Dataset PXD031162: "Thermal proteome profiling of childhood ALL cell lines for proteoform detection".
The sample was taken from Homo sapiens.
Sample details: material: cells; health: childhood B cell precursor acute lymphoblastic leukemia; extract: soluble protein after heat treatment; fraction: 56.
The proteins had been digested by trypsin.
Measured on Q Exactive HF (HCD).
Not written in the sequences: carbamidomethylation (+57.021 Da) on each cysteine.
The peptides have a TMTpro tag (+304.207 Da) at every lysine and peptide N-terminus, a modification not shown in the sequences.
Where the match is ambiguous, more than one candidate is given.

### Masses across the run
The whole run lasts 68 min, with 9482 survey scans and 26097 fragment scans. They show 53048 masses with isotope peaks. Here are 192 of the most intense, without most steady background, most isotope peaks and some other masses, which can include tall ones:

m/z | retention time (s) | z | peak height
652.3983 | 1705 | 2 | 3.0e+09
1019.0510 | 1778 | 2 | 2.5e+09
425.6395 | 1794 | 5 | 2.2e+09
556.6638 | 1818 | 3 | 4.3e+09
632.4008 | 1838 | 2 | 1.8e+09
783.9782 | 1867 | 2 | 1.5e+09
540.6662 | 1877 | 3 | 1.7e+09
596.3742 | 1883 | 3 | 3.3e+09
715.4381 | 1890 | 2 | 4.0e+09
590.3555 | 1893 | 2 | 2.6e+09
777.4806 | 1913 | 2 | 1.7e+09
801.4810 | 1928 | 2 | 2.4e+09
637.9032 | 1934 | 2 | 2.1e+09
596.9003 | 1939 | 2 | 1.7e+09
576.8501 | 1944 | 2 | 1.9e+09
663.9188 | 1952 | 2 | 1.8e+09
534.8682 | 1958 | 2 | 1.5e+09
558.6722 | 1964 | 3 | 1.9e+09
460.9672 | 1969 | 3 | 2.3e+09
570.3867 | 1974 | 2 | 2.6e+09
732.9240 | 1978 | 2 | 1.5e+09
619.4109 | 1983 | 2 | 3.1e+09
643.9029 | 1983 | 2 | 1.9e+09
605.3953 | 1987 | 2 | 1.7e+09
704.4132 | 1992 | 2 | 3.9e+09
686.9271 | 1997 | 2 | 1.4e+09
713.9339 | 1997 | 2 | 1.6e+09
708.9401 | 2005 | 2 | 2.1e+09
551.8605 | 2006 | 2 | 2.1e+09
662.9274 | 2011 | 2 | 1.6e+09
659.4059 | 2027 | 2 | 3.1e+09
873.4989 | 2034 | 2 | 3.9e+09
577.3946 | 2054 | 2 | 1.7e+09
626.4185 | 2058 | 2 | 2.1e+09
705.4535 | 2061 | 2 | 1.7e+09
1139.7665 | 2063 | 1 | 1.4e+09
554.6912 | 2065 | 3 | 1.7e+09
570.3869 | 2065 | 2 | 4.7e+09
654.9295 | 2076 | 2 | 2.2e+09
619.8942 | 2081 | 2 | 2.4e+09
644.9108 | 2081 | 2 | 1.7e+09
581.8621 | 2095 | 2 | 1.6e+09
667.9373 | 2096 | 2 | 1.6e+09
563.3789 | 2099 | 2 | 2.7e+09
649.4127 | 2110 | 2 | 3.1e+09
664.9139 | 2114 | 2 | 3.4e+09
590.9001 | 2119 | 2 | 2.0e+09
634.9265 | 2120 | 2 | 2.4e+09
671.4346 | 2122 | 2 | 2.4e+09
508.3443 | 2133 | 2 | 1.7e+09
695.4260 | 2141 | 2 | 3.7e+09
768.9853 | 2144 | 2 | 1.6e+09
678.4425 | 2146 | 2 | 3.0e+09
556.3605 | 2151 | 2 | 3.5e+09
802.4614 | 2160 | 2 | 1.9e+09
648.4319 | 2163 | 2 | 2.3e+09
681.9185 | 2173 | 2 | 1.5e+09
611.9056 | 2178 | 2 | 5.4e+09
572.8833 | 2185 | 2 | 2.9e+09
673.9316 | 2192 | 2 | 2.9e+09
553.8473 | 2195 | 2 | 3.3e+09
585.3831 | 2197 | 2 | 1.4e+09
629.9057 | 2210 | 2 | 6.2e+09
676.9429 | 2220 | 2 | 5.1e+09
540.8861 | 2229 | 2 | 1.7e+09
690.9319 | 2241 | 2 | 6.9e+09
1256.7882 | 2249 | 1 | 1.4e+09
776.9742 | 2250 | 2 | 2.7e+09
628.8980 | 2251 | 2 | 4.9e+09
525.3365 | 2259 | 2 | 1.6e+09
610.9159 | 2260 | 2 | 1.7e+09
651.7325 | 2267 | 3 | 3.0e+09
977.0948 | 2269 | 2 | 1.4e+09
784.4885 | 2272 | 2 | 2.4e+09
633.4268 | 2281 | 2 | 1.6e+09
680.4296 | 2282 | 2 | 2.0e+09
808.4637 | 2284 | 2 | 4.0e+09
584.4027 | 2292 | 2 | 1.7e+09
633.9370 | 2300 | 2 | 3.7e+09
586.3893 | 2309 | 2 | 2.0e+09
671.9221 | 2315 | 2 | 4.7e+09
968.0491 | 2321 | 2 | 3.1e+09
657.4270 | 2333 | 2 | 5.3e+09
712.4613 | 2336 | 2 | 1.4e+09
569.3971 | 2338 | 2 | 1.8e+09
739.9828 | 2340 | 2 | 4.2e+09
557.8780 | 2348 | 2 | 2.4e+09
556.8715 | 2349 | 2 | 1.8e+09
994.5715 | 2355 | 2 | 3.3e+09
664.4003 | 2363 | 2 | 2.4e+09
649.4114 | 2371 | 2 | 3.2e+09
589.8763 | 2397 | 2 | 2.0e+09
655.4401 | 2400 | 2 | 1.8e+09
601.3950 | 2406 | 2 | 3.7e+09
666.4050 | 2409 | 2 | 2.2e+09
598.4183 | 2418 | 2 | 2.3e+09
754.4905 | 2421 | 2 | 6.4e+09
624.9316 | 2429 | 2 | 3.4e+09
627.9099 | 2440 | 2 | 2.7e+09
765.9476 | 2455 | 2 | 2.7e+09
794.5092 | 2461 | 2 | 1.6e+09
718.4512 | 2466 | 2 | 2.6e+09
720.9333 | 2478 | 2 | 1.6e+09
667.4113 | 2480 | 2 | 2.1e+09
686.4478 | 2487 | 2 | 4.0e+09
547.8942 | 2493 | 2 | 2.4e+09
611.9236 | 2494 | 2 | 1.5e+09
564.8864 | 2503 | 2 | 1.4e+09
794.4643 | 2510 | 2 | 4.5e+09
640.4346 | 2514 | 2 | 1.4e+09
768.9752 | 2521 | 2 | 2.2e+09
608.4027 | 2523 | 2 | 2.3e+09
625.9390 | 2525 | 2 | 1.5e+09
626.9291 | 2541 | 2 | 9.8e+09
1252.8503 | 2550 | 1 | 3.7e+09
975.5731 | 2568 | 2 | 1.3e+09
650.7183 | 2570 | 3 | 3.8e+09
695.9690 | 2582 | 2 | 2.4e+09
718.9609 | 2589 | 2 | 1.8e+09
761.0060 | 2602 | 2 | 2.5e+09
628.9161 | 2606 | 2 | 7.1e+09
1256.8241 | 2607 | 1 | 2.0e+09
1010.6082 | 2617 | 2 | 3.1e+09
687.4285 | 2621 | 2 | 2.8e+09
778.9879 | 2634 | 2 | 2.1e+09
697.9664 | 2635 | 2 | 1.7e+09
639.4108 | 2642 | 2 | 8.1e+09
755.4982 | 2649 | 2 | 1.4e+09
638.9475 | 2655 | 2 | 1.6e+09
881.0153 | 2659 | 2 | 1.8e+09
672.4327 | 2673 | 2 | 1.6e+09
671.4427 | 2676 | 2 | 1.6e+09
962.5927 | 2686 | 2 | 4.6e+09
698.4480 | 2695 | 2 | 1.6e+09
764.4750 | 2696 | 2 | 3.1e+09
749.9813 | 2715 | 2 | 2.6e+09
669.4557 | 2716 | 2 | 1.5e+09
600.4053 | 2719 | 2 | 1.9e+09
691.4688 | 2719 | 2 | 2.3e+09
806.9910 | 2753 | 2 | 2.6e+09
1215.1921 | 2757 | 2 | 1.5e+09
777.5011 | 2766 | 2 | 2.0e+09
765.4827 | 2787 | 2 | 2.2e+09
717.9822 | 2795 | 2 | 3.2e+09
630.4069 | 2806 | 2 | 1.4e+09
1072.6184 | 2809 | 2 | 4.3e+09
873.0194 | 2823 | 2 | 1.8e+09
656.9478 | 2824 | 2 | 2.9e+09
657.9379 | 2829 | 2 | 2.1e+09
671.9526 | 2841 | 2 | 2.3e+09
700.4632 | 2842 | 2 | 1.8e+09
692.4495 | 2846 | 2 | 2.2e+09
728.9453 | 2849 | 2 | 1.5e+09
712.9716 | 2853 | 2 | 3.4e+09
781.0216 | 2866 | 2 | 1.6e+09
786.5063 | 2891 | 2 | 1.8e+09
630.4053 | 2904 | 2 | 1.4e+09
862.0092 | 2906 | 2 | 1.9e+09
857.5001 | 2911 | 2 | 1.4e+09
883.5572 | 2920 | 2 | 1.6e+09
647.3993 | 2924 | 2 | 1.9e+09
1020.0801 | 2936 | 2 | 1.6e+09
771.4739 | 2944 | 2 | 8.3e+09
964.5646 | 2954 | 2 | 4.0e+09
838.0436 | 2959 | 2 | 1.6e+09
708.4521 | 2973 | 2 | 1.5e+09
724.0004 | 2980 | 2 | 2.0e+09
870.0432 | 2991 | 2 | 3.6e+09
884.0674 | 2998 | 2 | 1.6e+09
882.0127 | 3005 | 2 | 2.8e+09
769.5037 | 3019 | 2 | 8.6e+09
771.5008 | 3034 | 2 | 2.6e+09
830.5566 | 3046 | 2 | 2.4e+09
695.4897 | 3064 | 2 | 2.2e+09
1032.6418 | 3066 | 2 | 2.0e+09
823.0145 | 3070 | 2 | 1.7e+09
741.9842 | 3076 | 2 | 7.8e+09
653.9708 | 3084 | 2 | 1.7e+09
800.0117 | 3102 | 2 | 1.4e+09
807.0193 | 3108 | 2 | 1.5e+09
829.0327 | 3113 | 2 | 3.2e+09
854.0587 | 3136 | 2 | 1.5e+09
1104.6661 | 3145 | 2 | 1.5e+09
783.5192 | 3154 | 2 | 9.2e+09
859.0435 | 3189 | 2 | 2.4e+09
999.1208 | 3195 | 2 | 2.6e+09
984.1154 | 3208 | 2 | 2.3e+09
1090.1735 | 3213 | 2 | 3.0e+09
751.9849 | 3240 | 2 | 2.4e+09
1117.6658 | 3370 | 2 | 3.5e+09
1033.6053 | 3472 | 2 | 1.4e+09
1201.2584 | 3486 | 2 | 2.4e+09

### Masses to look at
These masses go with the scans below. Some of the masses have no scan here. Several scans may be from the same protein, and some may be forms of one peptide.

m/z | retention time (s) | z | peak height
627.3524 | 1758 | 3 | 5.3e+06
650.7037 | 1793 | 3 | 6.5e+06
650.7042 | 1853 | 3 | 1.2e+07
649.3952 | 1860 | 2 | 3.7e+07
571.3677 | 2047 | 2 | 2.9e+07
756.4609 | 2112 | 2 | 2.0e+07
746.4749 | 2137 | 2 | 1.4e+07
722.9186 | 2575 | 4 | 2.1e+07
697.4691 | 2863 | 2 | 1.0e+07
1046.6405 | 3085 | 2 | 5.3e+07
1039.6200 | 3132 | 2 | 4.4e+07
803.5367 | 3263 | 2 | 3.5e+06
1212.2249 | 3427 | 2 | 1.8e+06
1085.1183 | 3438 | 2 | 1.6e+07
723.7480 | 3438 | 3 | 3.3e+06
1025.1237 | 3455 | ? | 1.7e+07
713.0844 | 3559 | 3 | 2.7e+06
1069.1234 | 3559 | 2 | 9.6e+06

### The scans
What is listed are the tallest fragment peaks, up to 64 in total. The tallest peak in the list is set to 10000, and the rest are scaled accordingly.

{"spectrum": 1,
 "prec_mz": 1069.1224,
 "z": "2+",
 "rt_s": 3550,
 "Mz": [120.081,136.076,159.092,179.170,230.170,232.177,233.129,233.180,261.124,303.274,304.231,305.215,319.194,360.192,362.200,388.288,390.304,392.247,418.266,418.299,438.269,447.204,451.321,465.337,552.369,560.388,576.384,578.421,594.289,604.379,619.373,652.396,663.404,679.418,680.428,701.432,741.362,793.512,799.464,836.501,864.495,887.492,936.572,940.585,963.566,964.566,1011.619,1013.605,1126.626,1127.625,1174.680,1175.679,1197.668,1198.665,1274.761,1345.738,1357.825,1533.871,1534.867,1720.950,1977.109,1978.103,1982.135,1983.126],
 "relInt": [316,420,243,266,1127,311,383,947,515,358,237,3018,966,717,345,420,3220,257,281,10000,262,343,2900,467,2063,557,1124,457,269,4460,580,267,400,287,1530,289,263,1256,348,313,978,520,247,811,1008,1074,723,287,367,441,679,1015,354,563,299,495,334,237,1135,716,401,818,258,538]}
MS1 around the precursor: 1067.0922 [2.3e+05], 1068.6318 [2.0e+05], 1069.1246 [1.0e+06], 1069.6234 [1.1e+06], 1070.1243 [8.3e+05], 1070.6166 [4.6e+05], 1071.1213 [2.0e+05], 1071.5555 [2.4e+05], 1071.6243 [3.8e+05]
Best candidate: IWPYVYAFLQTK (0.99)
Source protein: GTP:AMP phosphotransferase AK3, mitochondrial (AK3, Q9UIJ7)
Interpreted peaks: 120.081 (immonium F), 136.076 (immonium Y), 159.092 (immonium W), 233.129 (internal PY-CO), 261.124 (internal PY), 305.215 (whole tag), 360.192 (internal PYV), 390.304 (a1), 418.299 (b1), 447.204 (internal WPY), 451.321 (y1), 552.369 (y2), 576.384 (a2), 604.379 (b2), 663.404 (y3-NH3), 680.428 (y3), 701.432 (b3), 741.362 (internal PYVYAF), 793.512 (y4), 836.501 (a4), 864.495 (b4), 940.585 (y5), 963.566 (b5), 964.566 (b5 13C), 1011.619 (y6), 1126.626 (b6), 1127.625 (b6 13C), 1174.680 (y7), 1197.668 (b7), 1533.871 (y10)

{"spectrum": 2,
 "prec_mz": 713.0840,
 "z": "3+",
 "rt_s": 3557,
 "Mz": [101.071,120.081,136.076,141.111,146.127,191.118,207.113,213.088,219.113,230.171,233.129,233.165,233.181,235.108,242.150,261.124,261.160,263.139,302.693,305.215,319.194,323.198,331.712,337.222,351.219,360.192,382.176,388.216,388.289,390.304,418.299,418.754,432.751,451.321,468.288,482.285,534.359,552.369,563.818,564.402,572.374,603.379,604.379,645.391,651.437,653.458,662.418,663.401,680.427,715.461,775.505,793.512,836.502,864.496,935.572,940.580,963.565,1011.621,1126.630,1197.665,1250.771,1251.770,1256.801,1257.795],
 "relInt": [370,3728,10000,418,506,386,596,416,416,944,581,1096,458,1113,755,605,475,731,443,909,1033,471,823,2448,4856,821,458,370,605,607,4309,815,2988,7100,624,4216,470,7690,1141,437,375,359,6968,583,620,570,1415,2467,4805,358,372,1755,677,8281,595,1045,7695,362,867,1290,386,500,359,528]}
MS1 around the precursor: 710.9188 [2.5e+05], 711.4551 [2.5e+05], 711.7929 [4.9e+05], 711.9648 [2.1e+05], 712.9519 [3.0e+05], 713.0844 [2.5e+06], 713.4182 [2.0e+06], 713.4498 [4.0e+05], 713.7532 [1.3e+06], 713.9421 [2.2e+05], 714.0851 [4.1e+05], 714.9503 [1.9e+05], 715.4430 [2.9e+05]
Same neutral mass as scan 1, in a different charge state and at about the same time. Shared peaks include scan 1's b6, b7, y1, y2, y3, y4, y5 and y6.
Best candidate: IWPYVYAFLQTK (0.99)
Source protein: GTP:AMP phosphotransferase AK3, mitochondrial (AK3, Q9UIJ7)
Interpreted peaks: 101.071 (immonium Q), 120.081 (immonium F), 136.076 (immonium Y), 191.118 (internal AF-CO), 207.113 (internal YA-CO), 219.113 (internal AF), 233.129 (internal PY-CO), 233.165 (internal FL-CO), 235.108 (internal YA), 242.150 (internal LQ), 261.124 (internal PY), 261.160 (internal FL), 263.139 (internal YV), 305.215 (whole tag), 331.712 (y3-H2O²⁺), 360.192 (internal PYV), 382.176 (internal YAF), 390.304 (a1), 418.299 (b1), 451.321 (y1), 534.359 (y2-H2O), 552.369 (y2), 604.379 (b2), 662.418 (y3-H2O), 663.401 (y3-NH3), 680.427 (y3), 775.505 (y4-H2O), 793.512 (y4), 836.502 (a4), 864.496 (b4), 935.572 (a5), 940.580 (y5), 963.565 (b5), 1011.621 (y6), 1126.630 (b6), 1197.665 (b7)

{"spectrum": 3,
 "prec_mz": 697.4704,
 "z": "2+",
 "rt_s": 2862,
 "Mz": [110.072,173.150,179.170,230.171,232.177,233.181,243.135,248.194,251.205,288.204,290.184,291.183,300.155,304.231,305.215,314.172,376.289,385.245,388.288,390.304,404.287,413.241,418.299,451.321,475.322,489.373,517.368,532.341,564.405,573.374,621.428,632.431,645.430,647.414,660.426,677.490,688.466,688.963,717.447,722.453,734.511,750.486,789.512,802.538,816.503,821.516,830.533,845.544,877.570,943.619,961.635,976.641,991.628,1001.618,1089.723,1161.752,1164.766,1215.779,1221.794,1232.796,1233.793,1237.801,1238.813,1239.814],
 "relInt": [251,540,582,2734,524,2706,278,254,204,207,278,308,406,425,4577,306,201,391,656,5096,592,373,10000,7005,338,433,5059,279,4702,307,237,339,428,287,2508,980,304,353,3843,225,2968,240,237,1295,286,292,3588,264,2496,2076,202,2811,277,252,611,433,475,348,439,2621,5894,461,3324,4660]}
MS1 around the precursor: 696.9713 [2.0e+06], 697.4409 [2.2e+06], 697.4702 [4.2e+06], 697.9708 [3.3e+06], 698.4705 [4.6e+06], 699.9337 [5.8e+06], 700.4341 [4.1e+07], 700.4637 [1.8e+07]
Best candidate: IVE(+14.02)GILK (0.90)
Source protein: Elongin-B (ELOB, Q15370)
Interpreted peaks: 243.135 (internal VE(+14.02)), 300.155 (internal VE(+14.02)G), 305.215 (whole tag), 314.172 (internal E(+14.02)GI), 390.304 (a1), 413.241 (internal VE(+14.02)GI), 418.299 (b1), 451.321 (y1), 489.373 (a2), 517.368 (b2), 564.405 (y2), 632.431 (a3), 660.426 (b3), 677.490 (y3), 688.466 (precursor-H2O²⁺), 688.963 (precursor-H2O²⁺ 13C), 717.447 (b4), 734.511 (y4), 802.538 (a5), 830.533 (b5), 877.570 (y5), 943.619 (b6), 976.641 (y6)

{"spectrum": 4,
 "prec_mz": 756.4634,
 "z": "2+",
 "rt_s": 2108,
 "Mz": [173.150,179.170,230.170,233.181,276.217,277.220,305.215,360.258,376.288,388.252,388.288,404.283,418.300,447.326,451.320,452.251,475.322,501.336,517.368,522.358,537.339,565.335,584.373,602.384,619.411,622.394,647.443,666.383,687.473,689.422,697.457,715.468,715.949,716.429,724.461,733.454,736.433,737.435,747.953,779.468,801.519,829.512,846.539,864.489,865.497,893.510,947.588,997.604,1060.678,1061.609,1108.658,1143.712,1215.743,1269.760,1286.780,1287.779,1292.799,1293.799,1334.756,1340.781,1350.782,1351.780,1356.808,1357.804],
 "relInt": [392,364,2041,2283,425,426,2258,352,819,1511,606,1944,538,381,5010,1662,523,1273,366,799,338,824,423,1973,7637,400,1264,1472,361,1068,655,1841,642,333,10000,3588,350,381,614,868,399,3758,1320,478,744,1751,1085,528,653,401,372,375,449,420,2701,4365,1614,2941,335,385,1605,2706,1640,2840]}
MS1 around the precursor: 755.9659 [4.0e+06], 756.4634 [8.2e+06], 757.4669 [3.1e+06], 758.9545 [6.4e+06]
Best candidate: M(+15.99)LTINPAK (0.99)
Source protein: Calcium/calmodulin-dependent protein kinase type II subunit beta (CAMK2B, Q13554) (or a close relative)
Interpreted peaks: 305.215 (whole tag), 451.320 (y1), 452.251 (b1), 501.336 (b2-CH4SO), 522.358 (y2), 537.339 (a2), 565.335 (b2), 602.384 (y3-NH3), 619.411 (y3), 666.383 (b3), 715.468 (b4-CH4SO), 716.429 (y4-NH3), 724.461 (precursor-CH4SO²⁺), 733.454 (y4), 747.953 (precursor-NH3²⁺), 779.468 (b4), 829.512 (y5-NH3), 846.539 (y5), 893.510 (b5), 947.588 (y6), 997.604 (b7-CH4SO), 1060.678 (y7), 1061.609 (b7)

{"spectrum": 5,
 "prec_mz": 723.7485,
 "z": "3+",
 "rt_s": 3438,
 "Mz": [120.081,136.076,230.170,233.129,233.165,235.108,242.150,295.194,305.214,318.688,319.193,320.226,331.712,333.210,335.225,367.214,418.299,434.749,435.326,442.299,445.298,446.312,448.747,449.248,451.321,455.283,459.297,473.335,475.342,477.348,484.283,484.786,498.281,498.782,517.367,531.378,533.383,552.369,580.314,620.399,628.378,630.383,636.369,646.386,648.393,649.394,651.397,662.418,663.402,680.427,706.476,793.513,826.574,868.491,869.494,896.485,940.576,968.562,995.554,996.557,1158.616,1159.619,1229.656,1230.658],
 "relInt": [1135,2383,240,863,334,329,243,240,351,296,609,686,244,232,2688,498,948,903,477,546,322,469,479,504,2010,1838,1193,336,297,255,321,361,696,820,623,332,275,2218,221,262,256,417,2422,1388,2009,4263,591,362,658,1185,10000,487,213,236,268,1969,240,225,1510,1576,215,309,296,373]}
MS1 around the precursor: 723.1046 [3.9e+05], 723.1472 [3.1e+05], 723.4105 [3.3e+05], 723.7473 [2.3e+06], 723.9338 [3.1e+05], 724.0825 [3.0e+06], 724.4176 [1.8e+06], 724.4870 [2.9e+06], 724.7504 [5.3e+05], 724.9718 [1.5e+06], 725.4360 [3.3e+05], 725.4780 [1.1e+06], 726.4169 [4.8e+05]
Relative to scan 1, the neutral mass is about 31.99 Da heavier. Recurring here: scan 1's b1, y1, y2, y3, y4 and y5. Shifted by that mass: scan 1's b2 to 636.369, b4 to 896.485, b5 to 995.554, b6 to 1158.616, b7 to 1229.656.
Best candidate: IW(+31.99)PYVYAFLQTK (0.90)
Source protein: GTP:AMP phosphotransferase AK3, mitochondrial (AK3, Q9UIJ7)
Interpreted peaks: 120.081 (immonium F), 136.076 (immonium Y), 305.214 (whole tag), 331.712 (y3-H2O²⁺), 418.299 (b1), 451.321 (y1), 552.369 (y2), 628.378 (y8-H2O²⁺), 636.369 (b2), 662.418 (y3-H2O), 663.402 (y3-NH3), 680.427 (y3), 793.513 (y4), 868.491 (a4), 896.485 (b4), 940.576 (y5), 995.554 (b5), 996.557 (b5 13C), 1158.616 (b6), 1229.656 (b7), 1230.658 (b7 13C)

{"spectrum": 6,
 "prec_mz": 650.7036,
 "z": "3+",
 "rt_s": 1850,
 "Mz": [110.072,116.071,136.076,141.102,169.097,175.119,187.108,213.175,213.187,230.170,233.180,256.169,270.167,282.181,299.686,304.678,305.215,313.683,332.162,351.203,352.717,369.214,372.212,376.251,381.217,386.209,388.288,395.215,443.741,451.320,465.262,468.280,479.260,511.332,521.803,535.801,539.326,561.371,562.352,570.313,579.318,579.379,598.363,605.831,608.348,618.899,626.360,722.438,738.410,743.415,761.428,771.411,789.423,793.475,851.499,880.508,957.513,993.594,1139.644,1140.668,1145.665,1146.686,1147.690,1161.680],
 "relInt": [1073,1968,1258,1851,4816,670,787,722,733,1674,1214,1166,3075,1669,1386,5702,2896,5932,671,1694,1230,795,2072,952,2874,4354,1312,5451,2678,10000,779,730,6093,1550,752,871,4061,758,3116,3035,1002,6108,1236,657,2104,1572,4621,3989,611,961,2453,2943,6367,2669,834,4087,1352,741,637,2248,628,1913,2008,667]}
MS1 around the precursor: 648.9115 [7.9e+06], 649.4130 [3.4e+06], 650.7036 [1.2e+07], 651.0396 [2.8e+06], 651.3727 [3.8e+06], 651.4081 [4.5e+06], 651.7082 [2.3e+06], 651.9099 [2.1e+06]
Best candidate: PHSYPALSAE(+14.02)QK (0.90)
Source protein: Fructose-bisphosphate aldolase C (ALDOC, P09972)
Interpreted peaks: 110.072 (immonium H), 136.076 (immonium Y), 141.102 (internal PA-CO), 169.097 (internal PA), 270.167 (b2²⁺), 282.181 (internal PAL), 304.678 (b3-H2O²⁺), 305.215 (whole tag), 313.683 (b3²⁺), 332.162 (internal YPA), 352.717 (y3-H2O²⁺), 369.214 (internal PALS), 386.209 (b4-H2O²⁺), 395.215 (b4²⁺), 443.741 (b5²⁺), 451.320 (y1), 479.260 (b6²⁺), 511.332 (a2), 535.801 (b7²⁺), 539.326 (b2), 561.371 (y2-H2O), 562.352 (y2-NH3), 570.313 (b8-H2O²⁺), 579.318 (b8²⁺), 579.379 (y2), 598.363 (a3), 605.831 (b9-H2O²⁺), 608.348 (b3-H2O), 626.360 (b3), 722.438 (y3), 761.428 (a4), 771.411 (b4-H2O), 789.423 (b4), 793.475 (y4), 880.508 (y5), 957.513 (b6), 993.594 (y6), 1161.680 (y8)

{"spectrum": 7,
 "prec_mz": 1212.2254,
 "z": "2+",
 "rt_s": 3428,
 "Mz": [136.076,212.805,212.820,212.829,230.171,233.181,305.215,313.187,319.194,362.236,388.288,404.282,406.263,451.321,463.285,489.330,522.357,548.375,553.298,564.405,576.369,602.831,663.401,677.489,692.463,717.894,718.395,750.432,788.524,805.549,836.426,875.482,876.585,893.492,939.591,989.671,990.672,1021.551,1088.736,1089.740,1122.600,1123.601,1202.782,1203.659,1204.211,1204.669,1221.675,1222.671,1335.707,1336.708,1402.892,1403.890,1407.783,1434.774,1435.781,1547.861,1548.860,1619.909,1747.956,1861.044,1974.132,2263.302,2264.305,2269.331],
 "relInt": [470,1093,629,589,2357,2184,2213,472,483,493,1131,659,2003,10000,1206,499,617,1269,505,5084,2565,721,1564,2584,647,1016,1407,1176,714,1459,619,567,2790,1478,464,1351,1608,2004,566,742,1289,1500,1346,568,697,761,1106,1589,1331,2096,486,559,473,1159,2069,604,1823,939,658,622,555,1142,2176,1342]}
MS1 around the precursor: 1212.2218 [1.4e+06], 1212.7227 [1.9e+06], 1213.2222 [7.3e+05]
Best candidate: TGLSSE(+14.02)QTVNVLAQILK (0.90)
Source protein: General transcription factor IIF subunit 1 (GTF2F1, P35269)
Interpreted peaks: 305.215 (whole tag), 313.187 (internal VNV), 406.263 (b1), 451.321 (y1), 463.285 (b2), 548.375 (a3), 564.405 (y2), 576.369 (b3), 663.401 (b4), 677.489 (y3), 750.432 (b5), 788.524 (y4-NH3), 805.549 (y4), 875.482 (b6-H2O), 876.585 (y5), 893.492 (b6), 989.671 (y6), 990.672 (y6 13C), 1021.551 (b7), 1088.736 (y7), 1089.740 (y7 13C), 1122.600 (b8), 1123.601 (b8 13C), 1202.782 (y8), 1203.659 (b9-H2O), 1204.669 (b9-H2O 13C), 1221.675 (b9), 1222.671 (b9 13C), 1335.707 (b10), 1336.708 (b10 13C), 1402.892 (y10), 1403.890 (y10 13C), 1434.774 (b11), 1547.861 (b12)

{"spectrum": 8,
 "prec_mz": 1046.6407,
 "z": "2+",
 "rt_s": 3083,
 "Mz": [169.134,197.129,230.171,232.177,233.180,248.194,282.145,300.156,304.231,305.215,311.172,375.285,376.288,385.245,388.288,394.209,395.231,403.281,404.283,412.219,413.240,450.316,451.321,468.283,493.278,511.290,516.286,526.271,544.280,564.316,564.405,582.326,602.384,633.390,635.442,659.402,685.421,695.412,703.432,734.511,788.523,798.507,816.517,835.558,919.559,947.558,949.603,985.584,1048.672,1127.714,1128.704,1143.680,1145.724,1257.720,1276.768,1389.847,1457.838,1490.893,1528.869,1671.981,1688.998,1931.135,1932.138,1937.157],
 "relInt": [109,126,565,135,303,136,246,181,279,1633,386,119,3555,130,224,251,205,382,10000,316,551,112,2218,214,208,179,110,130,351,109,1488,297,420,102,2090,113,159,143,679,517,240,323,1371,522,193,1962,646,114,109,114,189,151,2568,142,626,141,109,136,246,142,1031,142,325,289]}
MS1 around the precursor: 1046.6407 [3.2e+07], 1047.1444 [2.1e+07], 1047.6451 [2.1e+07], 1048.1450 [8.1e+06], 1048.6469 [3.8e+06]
Best candidate: VPTTLMPVNTVALK (0.99)
Source protein: Mitochondrial antiviral-signaling protein (MAVS, Q7Z434)
Interpreted peaks: 169.134 (internal PV-CO), 197.129 (internal PV), 282.145 (internal PTT-H2O), 300.156 (internal PTT), 305.215 (whole tag), 311.172 (internal PVN), 376.288 (a1), 385.245 (internal TVAL), 404.283 (b1), 412.219 (internal PVNT), 413.240 (internal PTTL), 451.321 (y1), 511.290 (internal PVNTV), 544.280 (internal PTTLM), 564.405 (y2), 582.326 (internal PVNTVA), 602.384 (b3), 635.442 (y3), 685.421 (b4-H2O), 703.432 (b4), 734.511 (y4), 788.523 (a5), 798.507 (b5-H2O), 816.517 (b5), 835.558 (y5), 919.559 (a6), 947.558 (b6), 949.603 (y6), 1048.672 (y7), 1127.714 (y8-H2O), 1128.704 (y8-NH3), 1143.680 (b8), 1145.724 (y8), 1257.720 (b9), 1276.768 (y9), 1389.847 (y10), 1457.838 (b11), 1490.893 (y11), 1528.869 (b12), 1671.981 (y13-NH3), 1688.998 (y13)

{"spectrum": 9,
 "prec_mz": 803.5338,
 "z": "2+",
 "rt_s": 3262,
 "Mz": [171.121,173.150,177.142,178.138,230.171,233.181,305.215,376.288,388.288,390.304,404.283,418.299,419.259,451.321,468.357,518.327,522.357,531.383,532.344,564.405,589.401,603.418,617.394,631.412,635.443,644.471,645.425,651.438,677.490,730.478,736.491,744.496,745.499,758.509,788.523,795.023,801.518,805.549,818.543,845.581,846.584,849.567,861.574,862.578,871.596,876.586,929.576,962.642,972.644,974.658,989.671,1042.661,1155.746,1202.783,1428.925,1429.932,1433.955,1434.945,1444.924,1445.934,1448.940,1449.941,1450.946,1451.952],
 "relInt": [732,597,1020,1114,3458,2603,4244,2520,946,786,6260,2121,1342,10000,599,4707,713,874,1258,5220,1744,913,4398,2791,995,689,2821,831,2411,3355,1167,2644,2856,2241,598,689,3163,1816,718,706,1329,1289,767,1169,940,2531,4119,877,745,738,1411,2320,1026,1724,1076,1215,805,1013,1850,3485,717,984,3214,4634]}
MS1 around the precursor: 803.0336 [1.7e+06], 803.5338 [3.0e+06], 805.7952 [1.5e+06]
Against scan 7, the neutral mass is about 817.38 Da lighter. The peaks in common include that scan's y1, y2, y3, y4, y5, y6 and y8. Shifted by that mass: scan 7's b9 to 404.283 (b1 here), b10 to 518.327 (b2 here), b11 to 617.394 (b3 here), b12 to 730.478 (b4 here).
Best candidate: VNVLAQILK (0.99)
Source protein: General transcription factor IIF subunit 1 (GTF2F1, P35269)
Interpreted peaks: 305.215 (whole tag), 376.288 (a1), 404.283 (b1), 451.321 (y1), 518.327 (b2), 564.405 (y2), 589.401 (a3), 617.394 (b3), 677.490 (y3), 730.478 (b4), 788.523 (y4-NH3), 795.023 (precursor-NH3²⁺), 801.518 (b5), 805.549 (y4), 876.586 (y5), 929.576 (b6), 972.644 (y6-NH3), 989.671 (y6), 1042.661 (b7), 1155.746 (b8), 1202.783 (y8)

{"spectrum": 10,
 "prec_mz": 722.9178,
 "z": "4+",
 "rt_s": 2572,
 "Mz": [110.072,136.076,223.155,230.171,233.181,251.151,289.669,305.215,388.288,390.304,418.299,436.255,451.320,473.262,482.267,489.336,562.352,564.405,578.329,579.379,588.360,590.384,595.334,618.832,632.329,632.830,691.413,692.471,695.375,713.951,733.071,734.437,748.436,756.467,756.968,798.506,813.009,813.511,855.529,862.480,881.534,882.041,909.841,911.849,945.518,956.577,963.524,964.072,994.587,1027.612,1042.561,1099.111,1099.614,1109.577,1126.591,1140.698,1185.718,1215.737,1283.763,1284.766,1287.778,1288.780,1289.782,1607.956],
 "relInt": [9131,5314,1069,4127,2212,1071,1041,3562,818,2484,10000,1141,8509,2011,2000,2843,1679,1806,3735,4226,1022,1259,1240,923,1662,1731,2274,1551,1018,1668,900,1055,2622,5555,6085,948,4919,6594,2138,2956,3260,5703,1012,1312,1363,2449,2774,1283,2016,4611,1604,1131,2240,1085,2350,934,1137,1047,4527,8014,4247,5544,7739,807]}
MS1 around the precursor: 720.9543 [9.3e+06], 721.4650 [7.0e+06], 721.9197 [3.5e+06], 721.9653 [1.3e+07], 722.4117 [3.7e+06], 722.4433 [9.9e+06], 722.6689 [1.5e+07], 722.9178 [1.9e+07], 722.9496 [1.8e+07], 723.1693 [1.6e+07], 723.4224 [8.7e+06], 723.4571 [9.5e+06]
Best candidate: not identified
Seems to contain ions of: IATGSFLK (2+), giving 451.320 (y1), 489.336 (b2), 564.405 (y2), 590.384 (b3), 734.437 (b5), 798.506 (y4), 855.529 (y5), 956.577 (y6), 994.587 (b7), 1027.612 (y7)

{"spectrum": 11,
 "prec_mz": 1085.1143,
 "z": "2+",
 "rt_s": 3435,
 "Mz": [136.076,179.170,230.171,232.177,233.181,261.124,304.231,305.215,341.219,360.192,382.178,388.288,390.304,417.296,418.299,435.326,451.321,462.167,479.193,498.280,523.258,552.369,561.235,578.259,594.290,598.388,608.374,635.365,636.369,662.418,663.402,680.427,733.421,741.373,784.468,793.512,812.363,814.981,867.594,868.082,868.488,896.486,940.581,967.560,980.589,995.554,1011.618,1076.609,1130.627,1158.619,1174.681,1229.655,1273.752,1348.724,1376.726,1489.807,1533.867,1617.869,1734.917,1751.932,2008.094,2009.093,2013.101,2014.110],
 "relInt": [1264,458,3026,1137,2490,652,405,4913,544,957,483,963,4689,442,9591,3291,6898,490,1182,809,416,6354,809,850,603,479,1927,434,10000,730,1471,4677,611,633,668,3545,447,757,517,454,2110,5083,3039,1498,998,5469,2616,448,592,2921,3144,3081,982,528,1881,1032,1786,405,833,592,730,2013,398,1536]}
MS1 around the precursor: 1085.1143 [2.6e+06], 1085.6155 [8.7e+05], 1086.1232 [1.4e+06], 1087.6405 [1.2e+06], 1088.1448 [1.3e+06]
The same neutral mass as scan 5, in a different charge state and at about the same time. The peaks in common include scan 5's b5, b6, b7, y1, y2, y3, y4 and y5.
Best candidate: IW(+31.99)PYVYAFLQTK (0.90)
Source protein: GTP:AMP phosphotransferase AK3, mitochondrial (AK3, Q9UIJ7)
Interpreted peaks: 136.076 (immonium Y), 261.124 (internal PY), 305.215 (whole tag), 360.192 (internal PYV), 382.178 (internal YAF), 390.304 (a1), 418.299 (b1), 451.321 (y1), 479.193 (internal W(+31.99)PY), 523.258 (internal PYVY), 552.369 (y2), 578.259 (internal W(+31.99)PYV), 594.290 (internal PYVYA), 608.374 (a2), 636.369 (b2), 662.418 (y3-H2O), 663.402 (y3-NH3), 680.427 (y3), 733.421 (b3), 793.512 (y4), 868.488 (a4), 896.486 (b4), 940.581 (y5), 967.560 (a5), 995.554 (b5), 1011.618 (y6), 1076.609 (precursor-NH3²⁺), 1130.627 (a6), 1158.619 (b6), 1174.681 (y7), 1229.655 (b7), 1273.752 (y8), 1348.724 (a8), 1376.726 (b8), 1489.807 (b9), 1533.867 (y10), 1617.869 (b10), 1734.917 (y11-NH3), 1751.932 (y11)

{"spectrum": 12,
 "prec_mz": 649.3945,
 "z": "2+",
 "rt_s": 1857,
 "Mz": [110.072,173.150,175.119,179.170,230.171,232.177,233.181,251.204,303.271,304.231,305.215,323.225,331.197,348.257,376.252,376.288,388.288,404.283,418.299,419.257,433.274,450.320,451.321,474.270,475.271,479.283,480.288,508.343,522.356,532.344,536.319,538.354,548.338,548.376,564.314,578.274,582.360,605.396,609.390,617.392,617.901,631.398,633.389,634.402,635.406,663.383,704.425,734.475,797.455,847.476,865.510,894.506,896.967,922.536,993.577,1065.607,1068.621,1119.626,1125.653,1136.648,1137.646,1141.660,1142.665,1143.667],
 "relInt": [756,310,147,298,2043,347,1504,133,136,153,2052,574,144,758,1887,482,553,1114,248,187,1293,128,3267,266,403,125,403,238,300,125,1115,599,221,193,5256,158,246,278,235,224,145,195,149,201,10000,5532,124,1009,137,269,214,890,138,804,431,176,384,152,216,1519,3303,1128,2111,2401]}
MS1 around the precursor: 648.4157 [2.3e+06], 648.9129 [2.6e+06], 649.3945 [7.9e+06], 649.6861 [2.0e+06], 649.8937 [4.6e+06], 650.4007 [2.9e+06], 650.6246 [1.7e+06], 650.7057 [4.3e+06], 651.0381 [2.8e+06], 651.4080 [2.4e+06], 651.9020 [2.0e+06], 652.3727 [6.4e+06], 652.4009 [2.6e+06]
Best candidate: AGMVPSK (0.99)
Source protein: Mitochondrial antiviral-signaling protein (MAVS, Q7Z434)
Interpreted peaks: 305.215 (whole tag), 348.257 (a1), 376.252 (b1), 433.274 (b2), 451.321 (y1), 536.319 (a3), 538.354 (y2), 564.314 (b3), 617.392 (y3-H2O), 635.406 (y3), 663.383 (b4), 734.475 (y4), 847.476 (b6), 865.510 (y5), 922.536 (y6)

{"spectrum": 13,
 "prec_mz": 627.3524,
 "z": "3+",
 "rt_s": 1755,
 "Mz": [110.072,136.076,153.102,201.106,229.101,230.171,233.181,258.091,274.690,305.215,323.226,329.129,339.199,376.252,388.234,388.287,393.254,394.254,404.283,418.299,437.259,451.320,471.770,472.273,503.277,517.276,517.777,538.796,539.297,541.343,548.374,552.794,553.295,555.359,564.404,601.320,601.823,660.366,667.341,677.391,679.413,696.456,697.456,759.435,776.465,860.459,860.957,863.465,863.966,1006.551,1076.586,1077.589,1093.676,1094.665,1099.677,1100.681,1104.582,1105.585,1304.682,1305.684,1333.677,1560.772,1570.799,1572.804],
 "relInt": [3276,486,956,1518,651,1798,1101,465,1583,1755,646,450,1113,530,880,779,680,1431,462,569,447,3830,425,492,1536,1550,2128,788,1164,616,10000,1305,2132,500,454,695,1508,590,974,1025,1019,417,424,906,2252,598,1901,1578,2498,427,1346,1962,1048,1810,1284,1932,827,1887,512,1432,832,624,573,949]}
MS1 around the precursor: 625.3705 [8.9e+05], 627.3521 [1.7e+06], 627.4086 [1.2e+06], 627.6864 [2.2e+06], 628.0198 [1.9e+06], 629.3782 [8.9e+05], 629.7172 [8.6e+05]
Best candidate: RSEVPCAPMPK (0.99)
Source protein: Ribonucleases P/MRP protein subunit POP1 (POP1, Q99575)
Interpreted peaks: 274.690 (y2²⁺), 305.215 (whole tag), 329.129 (internal PCA), 339.199 (b3²⁺), 437.259 (b5²⁺), 451.320 (y1), 517.276 (b6²⁺), 548.374 (y2), 552.794 (b7²⁺), 601.320 (b8²⁺), 660.366 (b3-NH3), 677.391 (b3), 679.413 (y3), 759.435 (b4-NH3), 776.465 (b4), 1076.586 (a7), 1104.582 (b7)

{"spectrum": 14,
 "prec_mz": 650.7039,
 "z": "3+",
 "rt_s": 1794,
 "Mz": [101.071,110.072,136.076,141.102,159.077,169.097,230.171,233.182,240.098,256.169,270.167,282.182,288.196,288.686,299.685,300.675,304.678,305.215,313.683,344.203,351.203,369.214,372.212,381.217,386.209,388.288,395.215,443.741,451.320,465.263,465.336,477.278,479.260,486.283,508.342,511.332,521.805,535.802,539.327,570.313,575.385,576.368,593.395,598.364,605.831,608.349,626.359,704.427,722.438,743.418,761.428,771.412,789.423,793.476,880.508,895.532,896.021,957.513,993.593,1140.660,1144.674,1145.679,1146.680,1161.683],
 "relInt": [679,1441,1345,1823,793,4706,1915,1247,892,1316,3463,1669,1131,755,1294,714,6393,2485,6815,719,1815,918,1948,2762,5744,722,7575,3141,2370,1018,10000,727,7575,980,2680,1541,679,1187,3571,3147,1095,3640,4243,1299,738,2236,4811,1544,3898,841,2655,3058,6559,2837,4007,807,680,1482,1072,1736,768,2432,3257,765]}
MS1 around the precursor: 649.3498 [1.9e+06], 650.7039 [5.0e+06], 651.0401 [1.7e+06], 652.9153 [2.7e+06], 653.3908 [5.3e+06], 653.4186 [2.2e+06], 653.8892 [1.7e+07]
Best candidate: not identified

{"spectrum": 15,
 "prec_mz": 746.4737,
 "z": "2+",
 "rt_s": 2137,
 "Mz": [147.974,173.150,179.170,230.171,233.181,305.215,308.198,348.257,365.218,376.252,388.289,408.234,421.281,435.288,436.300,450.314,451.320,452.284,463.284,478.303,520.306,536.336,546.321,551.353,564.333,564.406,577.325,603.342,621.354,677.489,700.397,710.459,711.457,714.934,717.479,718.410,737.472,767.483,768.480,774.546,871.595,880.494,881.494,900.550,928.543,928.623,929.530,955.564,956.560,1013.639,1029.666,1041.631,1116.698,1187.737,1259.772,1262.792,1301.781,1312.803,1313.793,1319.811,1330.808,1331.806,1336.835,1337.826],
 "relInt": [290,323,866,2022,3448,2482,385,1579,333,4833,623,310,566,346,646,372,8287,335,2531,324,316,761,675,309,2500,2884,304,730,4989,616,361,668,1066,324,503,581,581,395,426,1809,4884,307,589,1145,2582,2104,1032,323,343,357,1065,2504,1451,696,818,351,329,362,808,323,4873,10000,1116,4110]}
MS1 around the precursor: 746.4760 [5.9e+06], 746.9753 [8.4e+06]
Best candidate: ASTGPPLIK (0.99)
Source protein: Pleckstrin homology domain-containing family A member 2 (PLEKHA2, Q9HB19)
Interpreted peaks: 305.215 (whole tag), 308.198 (internal PPL), 348.257 (a1), 365.218 (internal GPPL), 376.252 (b1), 421.281 (internal PPLI), 435.288 (a2), 436.300 (y5²⁺), 451.320 (y1), 463.284 (b2), 536.336 (a3), 546.321 (b3-H2O), 564.333 (b3), 564.406 (y2), 603.342 (b4-H2O), 621.354 (b4), 677.489 (y3), 700.397 (b5-H2O), 718.410 (b5), 737.472 (precursor-H2O²⁺), 774.546 (y4), 871.595 (y5), 900.550 (a7), 928.543 (b7), 928.623 (y6), 1013.639 (a8), 1029.666 (y7), 1041.631 (b8), 1116.698 (y8)

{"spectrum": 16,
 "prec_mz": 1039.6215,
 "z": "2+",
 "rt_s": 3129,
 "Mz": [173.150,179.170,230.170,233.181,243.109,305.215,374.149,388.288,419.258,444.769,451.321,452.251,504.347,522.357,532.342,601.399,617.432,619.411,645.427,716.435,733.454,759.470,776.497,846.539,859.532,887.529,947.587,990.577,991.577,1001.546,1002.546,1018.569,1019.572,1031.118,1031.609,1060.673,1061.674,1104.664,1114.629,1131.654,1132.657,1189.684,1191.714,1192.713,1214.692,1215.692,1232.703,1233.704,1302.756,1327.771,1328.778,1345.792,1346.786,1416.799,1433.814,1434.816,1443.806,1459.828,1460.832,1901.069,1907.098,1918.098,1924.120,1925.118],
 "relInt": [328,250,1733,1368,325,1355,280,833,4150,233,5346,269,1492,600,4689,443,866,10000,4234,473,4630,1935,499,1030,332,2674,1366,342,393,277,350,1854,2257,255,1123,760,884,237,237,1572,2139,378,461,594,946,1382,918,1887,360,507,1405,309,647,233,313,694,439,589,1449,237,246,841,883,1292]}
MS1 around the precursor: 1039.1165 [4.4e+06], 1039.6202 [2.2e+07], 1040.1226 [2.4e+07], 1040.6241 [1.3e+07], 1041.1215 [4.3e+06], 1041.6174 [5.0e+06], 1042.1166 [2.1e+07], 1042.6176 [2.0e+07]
Against scan 4, the neutral mass is about 566.32 Da heavier. Shared peaks include scan 4's y1, y2, y3, y4, y5, y6 and y7. Shifted by that mass: that scan's b1 to 1018.569 (b6 here), b2 to 1131.654 (b7 here), b3 to 1232.703 (b8 here), b4 to 1345.792 (b9 here), b5 to 1459.828 (b10 here).
Best candidate: NLINQMLTINPAK (0.99)
Source protein: Calcium/calmodulin-dependent protein kinase type II subunit beta (CAMK2B, Q13554) (or a close relative)
Interpreted peaks: 243.109 (internal NQ), 305.215 (whole tag), 374.149 (internal NQM), 419.258 (b1), 451.321 (y1), 504.347 (a2), 522.357 (y2), 532.342 (b2), 601.399 (y3-H2O), 617.432 (a3), 619.411 (y3), 645.427 (b3), 733.454 (y4), 759.470 (b4), 846.539 (y5), 859.532 (a5), 887.529 (b5), 947.587 (y6), 990.577 (a6), 991.577 (a6 13C), 1001.546 (b6-NH3), 1002.546 (b6-NH3 13C), 1018.569 (b6), 1019.572 (b6 13C), 1060.673 (y7), 1061.674 (y7 13C), 1114.629 (b7-NH3), 1131.654 (b7), 1132.657 (b7 13C), 1191.714 (y8), 1192.713 (y8 13C), 1214.692 (b8-H2O), 1215.692 (b8-H2O 13C), 1232.703 (b8), 1327.771 (b9-H2O), 1345.792 (b9), 1416.799 (y10-NH3), 1433.814 (y10), 1459.828 (b10)

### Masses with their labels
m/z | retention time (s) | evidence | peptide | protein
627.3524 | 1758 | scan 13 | RSEVPCAPMPK | POP1
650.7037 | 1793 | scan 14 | unknown | -
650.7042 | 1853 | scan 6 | PHSYPALSAE(+14.02)QK | ALDOC
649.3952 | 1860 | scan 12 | AGMVPSK | MAVS
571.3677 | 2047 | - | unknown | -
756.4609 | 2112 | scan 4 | M(+15.99)LTINPAK | CAMK2B (or a close relative)
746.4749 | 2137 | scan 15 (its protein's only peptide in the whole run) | ASTGPPLIK | PLEKHA2 (rests on one peptide)
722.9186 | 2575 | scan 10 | unknown | -
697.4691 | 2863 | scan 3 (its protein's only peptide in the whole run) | IVE(+14.02)GILK | ELOB (rests on one peptide)
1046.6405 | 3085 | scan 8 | VPTTLMPVNTVALK | MAVS
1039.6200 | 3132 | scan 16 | NLINQMLTINPAK | CAMK2B (or a close relative)
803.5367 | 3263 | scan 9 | VNVLAQILK | GTF2F1
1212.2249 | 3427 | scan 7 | TGLSSE(+14.02)QTVNVLAQILK | GTF2F1
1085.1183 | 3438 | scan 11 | IW(+31.99)PYVYAFLQTK | AK3
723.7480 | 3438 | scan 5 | IW(+31.99)PYVYAFLQTK | AK3
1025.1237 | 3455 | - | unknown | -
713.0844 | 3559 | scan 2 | IWPYVYAFLQTK | AK3
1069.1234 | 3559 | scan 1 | IWPYVYAFLQTK | AK3

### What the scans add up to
- Scans 4 and 16: 2 peptides of Calcium/calmodulin-dependent protein kinase type II subunit beta (CAMK2B, Q13554). These scans cover residues 247-259 of its 666 residues. Each could also come from a close relative.
- Scans 7 and 9: 2 peptides of General transcription factor IIF subunit 1 (GTF2F1, P35269). These scans cover residues 482-498 of its 517 residues.
- Scans 8 and 12: 2 peptides of Mitochondrial antiviral-signaling protein (MAVS, Q7Z434). These scans cover residues 298-311 and 356-362 of its 540 residues.